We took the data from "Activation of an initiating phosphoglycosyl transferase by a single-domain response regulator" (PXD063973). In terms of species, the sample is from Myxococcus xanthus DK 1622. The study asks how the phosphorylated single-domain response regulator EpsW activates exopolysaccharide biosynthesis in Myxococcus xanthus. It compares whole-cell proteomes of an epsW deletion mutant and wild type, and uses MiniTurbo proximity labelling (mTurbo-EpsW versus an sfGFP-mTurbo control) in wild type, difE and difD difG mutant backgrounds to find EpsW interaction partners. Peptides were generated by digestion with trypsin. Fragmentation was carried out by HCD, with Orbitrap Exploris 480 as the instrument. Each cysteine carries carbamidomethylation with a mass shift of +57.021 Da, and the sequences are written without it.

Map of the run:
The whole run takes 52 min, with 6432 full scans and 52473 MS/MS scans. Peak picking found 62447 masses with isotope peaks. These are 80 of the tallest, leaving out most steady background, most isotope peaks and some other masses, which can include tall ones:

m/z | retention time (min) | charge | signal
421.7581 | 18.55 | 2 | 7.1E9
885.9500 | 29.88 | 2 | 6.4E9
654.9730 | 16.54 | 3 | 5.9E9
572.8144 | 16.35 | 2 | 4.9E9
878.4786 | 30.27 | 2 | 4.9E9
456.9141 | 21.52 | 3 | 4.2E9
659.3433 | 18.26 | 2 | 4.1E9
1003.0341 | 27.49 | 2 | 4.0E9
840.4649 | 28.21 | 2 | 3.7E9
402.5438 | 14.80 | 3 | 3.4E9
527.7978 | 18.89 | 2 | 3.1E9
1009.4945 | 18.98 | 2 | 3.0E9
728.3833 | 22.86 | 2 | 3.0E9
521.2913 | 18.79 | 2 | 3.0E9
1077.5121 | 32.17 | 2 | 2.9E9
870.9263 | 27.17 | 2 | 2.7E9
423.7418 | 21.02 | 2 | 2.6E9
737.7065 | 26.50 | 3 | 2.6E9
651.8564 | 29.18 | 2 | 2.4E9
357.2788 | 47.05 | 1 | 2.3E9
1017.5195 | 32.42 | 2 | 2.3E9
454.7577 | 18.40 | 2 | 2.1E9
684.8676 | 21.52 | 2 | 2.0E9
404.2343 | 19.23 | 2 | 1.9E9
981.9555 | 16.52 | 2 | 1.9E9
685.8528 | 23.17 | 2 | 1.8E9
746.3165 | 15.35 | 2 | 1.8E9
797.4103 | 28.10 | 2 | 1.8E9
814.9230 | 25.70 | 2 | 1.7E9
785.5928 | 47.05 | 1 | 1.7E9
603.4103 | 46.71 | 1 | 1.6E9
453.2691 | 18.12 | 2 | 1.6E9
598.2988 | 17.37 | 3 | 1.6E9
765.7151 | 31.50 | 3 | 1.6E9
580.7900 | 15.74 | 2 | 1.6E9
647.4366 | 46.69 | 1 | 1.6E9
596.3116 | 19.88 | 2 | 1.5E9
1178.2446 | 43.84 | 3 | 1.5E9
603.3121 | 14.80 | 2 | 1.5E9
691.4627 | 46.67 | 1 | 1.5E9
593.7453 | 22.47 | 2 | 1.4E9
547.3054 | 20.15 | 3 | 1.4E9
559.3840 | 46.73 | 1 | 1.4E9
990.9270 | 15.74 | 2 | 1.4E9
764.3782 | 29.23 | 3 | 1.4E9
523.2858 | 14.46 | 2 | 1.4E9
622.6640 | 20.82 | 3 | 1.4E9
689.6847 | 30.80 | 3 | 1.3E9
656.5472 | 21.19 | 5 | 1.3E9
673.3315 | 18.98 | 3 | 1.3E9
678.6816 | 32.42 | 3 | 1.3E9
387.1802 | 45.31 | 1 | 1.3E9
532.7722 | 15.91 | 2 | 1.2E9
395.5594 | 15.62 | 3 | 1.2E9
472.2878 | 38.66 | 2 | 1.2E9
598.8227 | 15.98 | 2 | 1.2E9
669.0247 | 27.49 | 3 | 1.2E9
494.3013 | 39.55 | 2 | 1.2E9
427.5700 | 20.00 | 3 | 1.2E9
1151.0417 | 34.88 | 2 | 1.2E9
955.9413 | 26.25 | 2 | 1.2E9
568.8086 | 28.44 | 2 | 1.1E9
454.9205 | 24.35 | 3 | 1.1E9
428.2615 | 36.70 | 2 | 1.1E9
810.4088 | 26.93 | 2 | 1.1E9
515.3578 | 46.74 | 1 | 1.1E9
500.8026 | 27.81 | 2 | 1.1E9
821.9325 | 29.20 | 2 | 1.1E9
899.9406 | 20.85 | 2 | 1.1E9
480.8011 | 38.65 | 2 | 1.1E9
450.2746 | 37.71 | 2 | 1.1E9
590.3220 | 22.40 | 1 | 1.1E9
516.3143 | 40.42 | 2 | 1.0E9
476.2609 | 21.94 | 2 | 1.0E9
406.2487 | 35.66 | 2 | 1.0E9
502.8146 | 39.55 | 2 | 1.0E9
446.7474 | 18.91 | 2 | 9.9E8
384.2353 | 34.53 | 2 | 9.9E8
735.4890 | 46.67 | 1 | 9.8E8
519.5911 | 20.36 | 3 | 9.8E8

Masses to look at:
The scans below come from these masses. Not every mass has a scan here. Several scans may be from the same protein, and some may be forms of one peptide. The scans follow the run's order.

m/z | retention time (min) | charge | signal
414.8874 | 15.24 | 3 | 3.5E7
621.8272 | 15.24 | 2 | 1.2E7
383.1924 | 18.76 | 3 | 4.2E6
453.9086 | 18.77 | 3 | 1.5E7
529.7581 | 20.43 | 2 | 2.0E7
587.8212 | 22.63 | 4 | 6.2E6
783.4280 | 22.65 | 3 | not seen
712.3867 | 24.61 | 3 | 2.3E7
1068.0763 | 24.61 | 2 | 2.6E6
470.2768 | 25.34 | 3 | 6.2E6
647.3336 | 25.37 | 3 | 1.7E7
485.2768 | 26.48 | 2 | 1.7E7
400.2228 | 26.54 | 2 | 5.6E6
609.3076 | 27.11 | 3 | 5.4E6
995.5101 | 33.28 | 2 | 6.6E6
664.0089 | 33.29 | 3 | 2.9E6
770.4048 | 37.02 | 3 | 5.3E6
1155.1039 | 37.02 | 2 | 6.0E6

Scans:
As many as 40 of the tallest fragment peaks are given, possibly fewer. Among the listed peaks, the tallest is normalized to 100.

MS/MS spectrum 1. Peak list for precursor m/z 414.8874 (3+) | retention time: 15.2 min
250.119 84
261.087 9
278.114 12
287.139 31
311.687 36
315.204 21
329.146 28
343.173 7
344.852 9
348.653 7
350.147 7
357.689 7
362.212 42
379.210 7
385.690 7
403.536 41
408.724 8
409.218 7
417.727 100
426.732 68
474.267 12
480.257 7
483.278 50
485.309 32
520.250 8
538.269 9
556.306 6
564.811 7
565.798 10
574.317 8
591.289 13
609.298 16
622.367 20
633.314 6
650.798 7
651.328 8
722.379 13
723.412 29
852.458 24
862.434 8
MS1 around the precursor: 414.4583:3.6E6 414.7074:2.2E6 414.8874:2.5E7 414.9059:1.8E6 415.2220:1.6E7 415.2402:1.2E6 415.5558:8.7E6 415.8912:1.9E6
Peak assignments:
250.119: a2
261.087: b2-NH3
278.114: b2
311.687: y6 2+
315.204: y3
362.212: y7 2+
379.210: internal HGIA
409.218: internal THGI
417.727: y8-H2O 2+
426.732: y8 2+
474.267: y9-H2O 2+
483.278: y9 2+
485.309: y5
564.811: y10 2+
622.367: y6
723.412: y7
852.458: y8
Interpretation: NYIETHGIAPK (confident)

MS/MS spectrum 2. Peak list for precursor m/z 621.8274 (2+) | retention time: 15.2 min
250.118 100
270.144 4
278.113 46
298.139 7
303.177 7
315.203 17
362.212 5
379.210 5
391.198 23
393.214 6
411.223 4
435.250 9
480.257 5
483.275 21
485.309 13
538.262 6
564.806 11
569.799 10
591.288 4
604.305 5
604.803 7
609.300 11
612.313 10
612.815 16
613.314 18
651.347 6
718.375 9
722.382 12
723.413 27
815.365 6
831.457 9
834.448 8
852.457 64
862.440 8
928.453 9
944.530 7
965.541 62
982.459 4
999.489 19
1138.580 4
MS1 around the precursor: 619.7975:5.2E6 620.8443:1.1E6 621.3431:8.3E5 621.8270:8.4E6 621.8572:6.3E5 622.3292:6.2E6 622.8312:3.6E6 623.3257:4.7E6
The same neutral mass as scan 1, at another charge and at about the same time. Shared peaks include scan 1's b2, y3, y5, y7, y7 2+, y8, y9 2+ and y10 2+.
Peak assignments:
250.118: a2
278.113: b2
303.177: y6-NH3 2+
315.203: y3
362.212: y7 2+
379.210: internal HGIA
391.198: b3
483.275: y9 2+
485.309: y5
564.806: y10 2+
613.314: precursor-NH3 2+
723.413: y7
815.365: b7
834.448: y8-H2O
852.457: y8
928.453: b8
965.541: y9
982.459: b9-NH3
999.489: b9
Interpretation: NYIETHGIAPK (confident)

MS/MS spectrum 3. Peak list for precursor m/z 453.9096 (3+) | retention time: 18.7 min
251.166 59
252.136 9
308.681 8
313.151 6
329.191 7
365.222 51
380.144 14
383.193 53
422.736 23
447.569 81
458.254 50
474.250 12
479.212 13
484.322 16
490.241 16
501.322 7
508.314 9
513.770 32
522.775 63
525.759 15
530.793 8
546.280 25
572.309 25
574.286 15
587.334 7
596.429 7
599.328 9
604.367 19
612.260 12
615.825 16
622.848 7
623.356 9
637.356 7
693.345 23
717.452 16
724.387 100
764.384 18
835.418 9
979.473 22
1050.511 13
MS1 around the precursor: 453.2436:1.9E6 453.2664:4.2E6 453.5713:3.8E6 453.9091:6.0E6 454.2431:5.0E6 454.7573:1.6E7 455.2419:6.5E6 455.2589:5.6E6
Peak assignments:
383.193: y11 3+
490.241: y9 2+
525.759: y10 2+
546.280: y4
574.286: y11 2+
693.345: y5
764.384: y6
835.418: y7
979.473: y9
1050.511: y10
Interpretation: LVPAGSAAFYHAR (confident)

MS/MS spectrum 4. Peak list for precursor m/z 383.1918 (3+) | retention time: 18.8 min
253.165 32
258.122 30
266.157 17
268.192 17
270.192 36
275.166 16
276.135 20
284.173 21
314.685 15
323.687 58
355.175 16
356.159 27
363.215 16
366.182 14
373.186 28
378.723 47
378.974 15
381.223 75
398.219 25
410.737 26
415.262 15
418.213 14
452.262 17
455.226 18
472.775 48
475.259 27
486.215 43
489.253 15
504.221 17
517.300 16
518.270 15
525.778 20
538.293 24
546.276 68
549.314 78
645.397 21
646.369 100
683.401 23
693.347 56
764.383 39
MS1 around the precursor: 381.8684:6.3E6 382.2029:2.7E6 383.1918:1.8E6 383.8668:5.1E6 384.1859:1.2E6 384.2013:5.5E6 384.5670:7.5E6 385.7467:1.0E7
Relative to scan 3, the neutral mass is about 212.15 Da lighter. Shared peaks include that scan's y4, y5 and y6.
Peak assignments:
366.182: b5-H2O
418.213: y7 2+
455.226: b6
546.276: y4
693.347: y5
764.383: y6
Interpretation: PAGSAAFYHAR (likely)

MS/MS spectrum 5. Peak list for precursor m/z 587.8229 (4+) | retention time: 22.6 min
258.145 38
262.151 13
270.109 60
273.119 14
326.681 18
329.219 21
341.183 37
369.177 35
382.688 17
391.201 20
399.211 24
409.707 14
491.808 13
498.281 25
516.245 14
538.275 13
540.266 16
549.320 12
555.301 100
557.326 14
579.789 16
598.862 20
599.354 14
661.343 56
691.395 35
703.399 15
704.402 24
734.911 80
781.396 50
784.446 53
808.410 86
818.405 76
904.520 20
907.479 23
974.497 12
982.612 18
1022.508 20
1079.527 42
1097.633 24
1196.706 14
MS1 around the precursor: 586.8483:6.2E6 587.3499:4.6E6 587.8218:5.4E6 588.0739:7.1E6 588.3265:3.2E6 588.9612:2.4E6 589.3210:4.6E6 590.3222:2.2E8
Peak assignments:
258.145: y2-H2O
273.119: internal SGQ
326.681: b6 2+
382.688: b7-NH3 2+
391.201: b7 2+
491.808: y9 2+
498.281: internal RLNN
538.275: b5-NH3
549.320: y10 2+
555.301: b5
557.326: y5
691.395: y13 2+
734.911: y14 2+
781.396: b7
784.446: y15 2+
982.612: y9
1097.633: y10
1196.706: y11
Interpretation: GRLNNPEVSGQVDGVLRPALEK (probable)

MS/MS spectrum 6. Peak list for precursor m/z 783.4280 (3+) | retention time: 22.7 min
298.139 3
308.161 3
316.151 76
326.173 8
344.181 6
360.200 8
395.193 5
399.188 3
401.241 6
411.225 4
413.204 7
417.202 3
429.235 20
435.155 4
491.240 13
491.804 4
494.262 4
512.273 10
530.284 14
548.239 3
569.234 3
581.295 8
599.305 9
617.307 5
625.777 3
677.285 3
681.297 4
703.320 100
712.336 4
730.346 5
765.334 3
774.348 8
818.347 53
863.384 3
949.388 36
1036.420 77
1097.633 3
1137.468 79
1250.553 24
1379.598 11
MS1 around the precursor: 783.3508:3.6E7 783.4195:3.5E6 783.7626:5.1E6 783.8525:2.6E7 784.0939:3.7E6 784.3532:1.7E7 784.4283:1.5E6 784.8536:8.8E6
Peak assignments:
491.804: y9 2+
712.336: b14 2+
1097.633: y10
Interpretation: GRLNNPEVSGQVDGVLRPALEK (possible)
Another precursor seems to contribute: SVELTSMDPDMQGR, charge 2, m/z 783.35; its peaks: b3 316.151, y3 360.200, b4 429.235, y4 491.240, b5 530.284, y6 703.320, y7 818.347, b8 863.384, y8 949.388, y9 1036.420, y10 1137.468, y11 1250.553, y12 1379.598

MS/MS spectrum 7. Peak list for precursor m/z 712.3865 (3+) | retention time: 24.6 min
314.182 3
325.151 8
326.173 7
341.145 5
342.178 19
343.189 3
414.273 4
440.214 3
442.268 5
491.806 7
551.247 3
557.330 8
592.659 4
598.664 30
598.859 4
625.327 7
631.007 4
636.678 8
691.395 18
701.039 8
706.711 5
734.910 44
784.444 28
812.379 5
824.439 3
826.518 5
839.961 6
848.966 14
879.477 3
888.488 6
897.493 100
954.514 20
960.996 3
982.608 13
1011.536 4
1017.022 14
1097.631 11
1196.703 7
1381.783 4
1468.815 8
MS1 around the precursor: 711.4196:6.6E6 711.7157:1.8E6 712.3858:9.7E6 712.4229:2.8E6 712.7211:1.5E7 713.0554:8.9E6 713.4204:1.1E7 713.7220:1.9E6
Relative to scan 5, the neutral mass is about 213.12 Da lighter. Recurring here: that scan's y5, y9, y9 2+, y10, y11, y13 2+, y14 2+ and y15 2+. Moved by the same mass: that scan's b5 to 342.178 (b3 here).
Peak assignments:
314.182: a3
325.151: b3-NH3
326.173: internal PEV
341.145: internal NPE
342.178: b3
440.214: internal NPEV
442.268: y4-H2O
491.806: y9 2+
551.247: b5-NH3
557.330: y5
598.664: y17 3+
598.859: y11 2+
636.678: y18 3+
691.395: y13 2+
706.711: precursor-NH3 3+
734.910: y14 2+
784.444: y15 2+
826.518: y7
839.961: y16-H2O 2+
848.966: y16 2+
888.488: y17-H2O 2+
897.493: y17 2+
954.514: y18 2+
982.608: y9
1011.536: y19 2+
1097.631: y10
1196.703: y11
1381.783: y13
1468.815: y14
Interpretation: LNNPEVSGQVDGVLRPALEK (confident)

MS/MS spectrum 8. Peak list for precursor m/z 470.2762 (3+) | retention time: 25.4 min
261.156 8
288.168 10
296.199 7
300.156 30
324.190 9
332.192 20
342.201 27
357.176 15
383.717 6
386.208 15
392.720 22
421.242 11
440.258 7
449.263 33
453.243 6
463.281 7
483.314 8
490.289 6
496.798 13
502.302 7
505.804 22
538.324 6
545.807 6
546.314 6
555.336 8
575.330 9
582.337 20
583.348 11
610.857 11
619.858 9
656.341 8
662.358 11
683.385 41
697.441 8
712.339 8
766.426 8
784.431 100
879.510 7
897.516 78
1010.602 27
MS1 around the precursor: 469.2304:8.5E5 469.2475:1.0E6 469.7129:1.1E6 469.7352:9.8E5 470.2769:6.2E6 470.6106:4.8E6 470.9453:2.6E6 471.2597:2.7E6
Peak assignments:
261.156: y3
300.156: b3
324.190: internal EVI-H2O
332.192: y4
342.201: internal EVI
383.717: y8-H2O 2+
392.720: y8 2+
440.258: y9-H2O 2+
449.263: y9 2+
453.243: internal TTLH
496.798: y10-H2O 2+
505.804: y10 2+
555.336: y11 2+
582.337: y6
610.857: y12-H2O 2+
619.858: y12 2+
683.385: y7
766.426: y8-H2O
784.431: y8
879.510: y9-H2O
897.516: y9
1010.602: y10
Interpretation: AVEVILTTLHAGGK (confident)

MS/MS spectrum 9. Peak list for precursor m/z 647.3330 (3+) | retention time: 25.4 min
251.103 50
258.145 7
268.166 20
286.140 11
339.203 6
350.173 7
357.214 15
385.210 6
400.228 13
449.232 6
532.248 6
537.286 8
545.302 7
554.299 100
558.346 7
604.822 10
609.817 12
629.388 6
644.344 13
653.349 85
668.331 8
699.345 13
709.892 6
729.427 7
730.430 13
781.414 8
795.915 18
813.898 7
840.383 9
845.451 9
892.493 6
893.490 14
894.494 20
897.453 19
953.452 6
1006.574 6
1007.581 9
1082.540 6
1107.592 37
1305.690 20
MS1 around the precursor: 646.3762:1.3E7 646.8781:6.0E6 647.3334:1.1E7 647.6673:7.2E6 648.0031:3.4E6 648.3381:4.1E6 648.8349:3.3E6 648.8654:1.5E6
Peak assignments:
251.103: b2
268.166: internal GIP
286.140: internal N[+0.9840]GI
350.173: b3
385.210: internal VN[+0.9840]GI
449.232: y9 2+
545.302: y5
554.299: y11 2+
604.822: y12 2+
644.344: y13-H2O 2+
653.349: y13 2+
709.892: y14 2+
795.915: y16 2+
845.451: y17 2+
897.453: y9
1107.592: y11
1305.690: y13
Interpretation: SYVN[+0.9840]GIPTPLGGTHEAGLR (probable)

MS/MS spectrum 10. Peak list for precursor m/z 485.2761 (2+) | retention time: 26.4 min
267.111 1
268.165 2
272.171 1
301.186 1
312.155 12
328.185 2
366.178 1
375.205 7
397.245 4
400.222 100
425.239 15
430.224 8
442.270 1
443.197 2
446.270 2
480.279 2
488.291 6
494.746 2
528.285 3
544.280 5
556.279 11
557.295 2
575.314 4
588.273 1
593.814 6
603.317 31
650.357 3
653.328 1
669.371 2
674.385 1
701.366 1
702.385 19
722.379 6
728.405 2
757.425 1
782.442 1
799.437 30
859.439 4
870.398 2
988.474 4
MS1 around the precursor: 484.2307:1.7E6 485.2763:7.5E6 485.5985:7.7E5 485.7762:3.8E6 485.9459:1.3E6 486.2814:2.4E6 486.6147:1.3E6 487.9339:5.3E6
Peak assignments:
268.165: b3
312.155: internal PVD
328.185: internal VDI
375.205: y3
400.222: y7 2+
425.239: internal IPVD
488.291: y4
556.279: internal PVDIM
603.317: y5
653.328: internal PVDIMP
702.385: y6
799.437: y7
Interpretation: GIPVDIMPK (confident)

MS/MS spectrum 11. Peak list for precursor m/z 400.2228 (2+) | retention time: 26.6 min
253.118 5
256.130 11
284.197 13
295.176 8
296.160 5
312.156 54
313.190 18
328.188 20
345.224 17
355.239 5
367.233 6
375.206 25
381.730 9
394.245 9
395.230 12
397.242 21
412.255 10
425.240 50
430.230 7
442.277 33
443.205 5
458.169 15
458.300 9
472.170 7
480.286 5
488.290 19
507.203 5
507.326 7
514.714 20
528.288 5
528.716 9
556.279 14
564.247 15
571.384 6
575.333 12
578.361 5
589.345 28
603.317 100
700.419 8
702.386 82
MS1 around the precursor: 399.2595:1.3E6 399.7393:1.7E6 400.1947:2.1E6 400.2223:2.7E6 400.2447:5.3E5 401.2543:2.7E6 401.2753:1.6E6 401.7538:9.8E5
Against scan 10, the neutral mass is about 170.11 Da lighter. The peaks in common include that scan's y3, y4, y5 and y6.
Peak assignments:
312.156: b3
328.188: internal VDI
375.206: y3
397.242: a4
425.240: b4
488.290: y4
528.288: a5
556.279: b5
603.317: y5
702.386: y6
Interpretation: PVDIMPK (confident)

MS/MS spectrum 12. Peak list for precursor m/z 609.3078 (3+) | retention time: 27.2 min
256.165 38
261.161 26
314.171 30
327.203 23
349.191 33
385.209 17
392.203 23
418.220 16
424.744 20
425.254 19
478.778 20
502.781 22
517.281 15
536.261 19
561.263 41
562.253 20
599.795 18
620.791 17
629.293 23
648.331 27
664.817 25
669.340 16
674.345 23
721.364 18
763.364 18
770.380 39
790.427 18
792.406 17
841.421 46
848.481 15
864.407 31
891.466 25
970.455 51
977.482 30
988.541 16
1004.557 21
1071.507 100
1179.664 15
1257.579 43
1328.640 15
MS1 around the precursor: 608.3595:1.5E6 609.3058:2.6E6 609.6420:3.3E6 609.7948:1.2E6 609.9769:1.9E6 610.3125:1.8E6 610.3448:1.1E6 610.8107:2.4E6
Peak assignments:
256.165: internal AAL
314.171: b3
327.203: internal AALA
385.209: b4
425.254: y3
536.261: y9 2+
620.791: y10-NH3 2+
629.293: y10 2+
664.817: y11 2+
669.340: y5
721.364: y12 2+
770.380: y6
792.406: y14 2+
841.421: y7
970.455: y8
1071.507: y9
1257.579: y10
1328.640: y11
Interpretation: LEAALAWTEATDEHIR (confident)

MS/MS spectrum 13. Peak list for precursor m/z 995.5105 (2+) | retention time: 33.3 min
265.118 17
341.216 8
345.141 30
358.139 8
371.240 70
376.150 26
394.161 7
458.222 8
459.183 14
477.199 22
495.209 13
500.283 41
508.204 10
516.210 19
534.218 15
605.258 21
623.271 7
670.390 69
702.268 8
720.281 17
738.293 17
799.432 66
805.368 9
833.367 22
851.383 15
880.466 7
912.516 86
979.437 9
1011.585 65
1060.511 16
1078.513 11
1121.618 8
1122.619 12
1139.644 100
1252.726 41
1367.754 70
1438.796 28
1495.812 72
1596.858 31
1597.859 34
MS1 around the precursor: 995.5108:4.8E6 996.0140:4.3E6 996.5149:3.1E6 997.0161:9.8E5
Peak assignments:
265.118: internal TY
341.216: internal IQV
345.141: internal TGAD
371.240: y3
376.150: b3-H2O
394.161: b3
477.199: b4-H2O
495.209: b4
500.283: y4
534.218: b5-H2O
605.258: b6-H2O
623.271: b6
670.390: y6
720.281: b7-H2O
738.293: b7
799.432: y7
833.367: b8-H2O
851.383: b8
880.466: y16 2+
912.516: y8
979.437: b9
1011.585: y9
1078.513: b10
1122.619: y10-NH3
1139.644: y10
1252.726: y11
1367.754: y12
1438.796: y13
1495.812: y14
1596.858: y15
1597.859: y15 M+1
Interpretation: ETYTGADIQVLEGLEPVR (confident)

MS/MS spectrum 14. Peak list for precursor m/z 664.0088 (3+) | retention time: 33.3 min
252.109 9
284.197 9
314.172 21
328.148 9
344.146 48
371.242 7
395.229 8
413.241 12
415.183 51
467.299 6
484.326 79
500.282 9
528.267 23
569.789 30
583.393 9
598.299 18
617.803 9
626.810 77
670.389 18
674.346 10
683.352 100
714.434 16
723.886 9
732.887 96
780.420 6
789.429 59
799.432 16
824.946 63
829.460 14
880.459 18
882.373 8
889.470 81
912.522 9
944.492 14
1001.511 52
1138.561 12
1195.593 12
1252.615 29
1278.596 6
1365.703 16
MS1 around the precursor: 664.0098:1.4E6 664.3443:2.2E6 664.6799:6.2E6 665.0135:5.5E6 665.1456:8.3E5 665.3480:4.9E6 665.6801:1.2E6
The same neutral mass as scan 13, in a different charge state and at about the same time. The peaks in common include scan 13's y3, y4, y6, y7, y8 and y16 2+.
Peak assignments:
371.242: y3
500.282: y4
670.389: y6
799.432: y7
880.459: y16 2+
912.522: y8
Interpretation: ETYTGADIQVLEGLEPVR (probable)

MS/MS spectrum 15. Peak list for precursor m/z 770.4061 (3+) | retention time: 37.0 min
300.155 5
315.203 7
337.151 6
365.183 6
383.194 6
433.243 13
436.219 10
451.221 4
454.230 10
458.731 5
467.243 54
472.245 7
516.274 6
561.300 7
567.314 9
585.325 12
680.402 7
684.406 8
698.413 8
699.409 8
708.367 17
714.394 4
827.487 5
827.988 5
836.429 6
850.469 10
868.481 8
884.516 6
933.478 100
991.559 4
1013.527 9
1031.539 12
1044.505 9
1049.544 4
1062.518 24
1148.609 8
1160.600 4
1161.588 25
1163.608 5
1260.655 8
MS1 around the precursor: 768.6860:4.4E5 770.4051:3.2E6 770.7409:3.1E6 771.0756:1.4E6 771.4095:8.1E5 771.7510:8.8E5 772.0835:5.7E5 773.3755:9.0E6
Peak assignments:
300.155: b3
383.194: b4-H2O
433.243: y4
451.221: internal STYV
454.230: b5-H2O
458.731: y8-NH3 2+
467.243: y8 2+
472.245: b5
561.300: y5
567.314: b6-H2O
585.325: b6
680.402: b7-H2O
698.413: b7
708.367: y6
836.429: y7
868.481: b9-H2O
933.478: y8
1031.539: b10-H2O
1044.505: y9-H2O
1049.544: b10
1062.518: y9
1148.609: b11
1161.588: y10
1260.655: y11
Interpretation: EGITAILSTYVVEPQFQGQTK (confident)

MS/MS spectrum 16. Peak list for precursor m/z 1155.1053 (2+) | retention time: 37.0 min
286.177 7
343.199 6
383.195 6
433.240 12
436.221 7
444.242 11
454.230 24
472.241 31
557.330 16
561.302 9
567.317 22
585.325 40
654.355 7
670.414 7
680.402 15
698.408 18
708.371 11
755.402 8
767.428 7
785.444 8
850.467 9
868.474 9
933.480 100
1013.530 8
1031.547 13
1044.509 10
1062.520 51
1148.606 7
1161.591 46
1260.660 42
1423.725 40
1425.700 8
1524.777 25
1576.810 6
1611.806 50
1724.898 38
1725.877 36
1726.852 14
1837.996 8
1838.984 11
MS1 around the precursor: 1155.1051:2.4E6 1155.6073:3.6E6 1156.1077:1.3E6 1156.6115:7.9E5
Same neutral mass as scan 15, in a different charge state and at about the same time. Shared peaks include scan 15's b11, y4, y5, y6, y8, y9, y10 and y11.
Peak assignments:
286.177: internal ITA
343.199: internal GITA
383.195: b4-H2O
433.240: y4
454.230: b5-H2O
472.241: b5
557.330: a6
561.302: y5
567.317: b6-H2O
585.325: b6
670.414: a7
680.402: b7-H2O
698.408: b7
708.371: y6
767.428: b8-H2O
785.444: b8
868.474: b9-H2O
933.480: y8
1031.547: b10-H2O
1044.509: y9-H2O
1062.520: y9
1148.606: b11
1161.591: y10
1260.660: y11
1423.725: y12
1524.777: y13
1611.806: y14
1724.898: y15
1837.996: y16
1838.984: y16 M+1
Interpretation: EGITAILSTYVVEPQFQGQTK (confident)

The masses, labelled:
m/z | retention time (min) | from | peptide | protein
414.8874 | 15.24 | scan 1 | NYIETHGIAPK | DNA topoisomerase (ATP-hydrolyzing) (Q1D9H0)
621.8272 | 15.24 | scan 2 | NYIETHGIAPK | DNA topoisomerase (ATP-hydrolyzing) (Q1D9H0)
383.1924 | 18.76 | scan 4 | PAGSAAFYHAR (uncertain) | DNA topoisomerase (ATP-hydrolyzing) (Q1D9H0), if the peptide is right
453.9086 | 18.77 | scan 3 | LVPAGSAAFYHAR | DNA topoisomerase (ATP-hydrolyzing) (Q1D9H0)
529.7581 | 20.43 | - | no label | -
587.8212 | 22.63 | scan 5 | GRLNNPEVSGQVDGVLRPALEK | DNA topoisomerase (ATP-hydrolyzing) (Q1D9H0)
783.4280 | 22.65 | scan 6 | GRLNNPEVSGQVDGVLRPALEK (uncertain) | DNA topoisomerase (ATP-hydrolyzing) (Q1D9H0), if the peptide is right
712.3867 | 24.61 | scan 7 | LNNPEVSGQVDGVLRPALEK | DNA topoisomerase (ATP-hydrolyzing) (Q1D9H0)
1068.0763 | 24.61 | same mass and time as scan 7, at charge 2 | LNNPEVSGQVDGVLRPALEK | DNA topoisomerase (ATP-hydrolyzing) (Q1D9H0)
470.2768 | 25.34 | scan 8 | AVEVILTTLHAGGK | DNA topoisomerase (ATP-hydrolyzing) (Q1D9H0)
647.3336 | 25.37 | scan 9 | SYVN[+0.9840]GIPTPLGGTHEAGLR | DNA topoisomerase (ATP-hydrolyzing) (Q1D9H0)
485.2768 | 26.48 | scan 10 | GIPVDIMPK | DNA topoisomerase (ATP-hydrolyzing) (Q1D9H0)
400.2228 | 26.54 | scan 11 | PVDIMPK | DNA topoisomerase (ATP-hydrolyzing) (Q1D9H0)
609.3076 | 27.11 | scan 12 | LEAALAWTEATDEHIR | DNA topoisomerase (ATP-hydrolyzing) (Q1D9H0)
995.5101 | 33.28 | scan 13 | ETYTGADIQVLEGLEPVR | DNA topoisomerase (ATP-hydrolyzing) (Q1D9H0)
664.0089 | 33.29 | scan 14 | ETYTGADIQVLEGLEPVR | DNA topoisomerase (ATP-hydrolyzing) (Q1D9H0)
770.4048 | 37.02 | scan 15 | EGITAILSTYVVEPQFQGQTK | DNA topoisomerase (ATP-hydrolyzing) (Q1D9H0)
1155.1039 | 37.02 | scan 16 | EGITAILSTYVVEPQFQGQTK | DNA topoisomerase (ATP-hydrolyzing) (Q1D9H0)

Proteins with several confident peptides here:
- Scans 1, 2, 3, 5, 7, 8, 9, 10, 11, 12, 13, 14, 15 and 16: 11 peptides of DNA topoisomerase (ATP-hydrolyzing) (MXAN_2483, Q1D9H0). These scans cover residues 6-23, 80-88, 93-106, 242-254, 260-294, 303-313 and 324-366 of its 643 residues. Scans 4 and 6 may belong here too.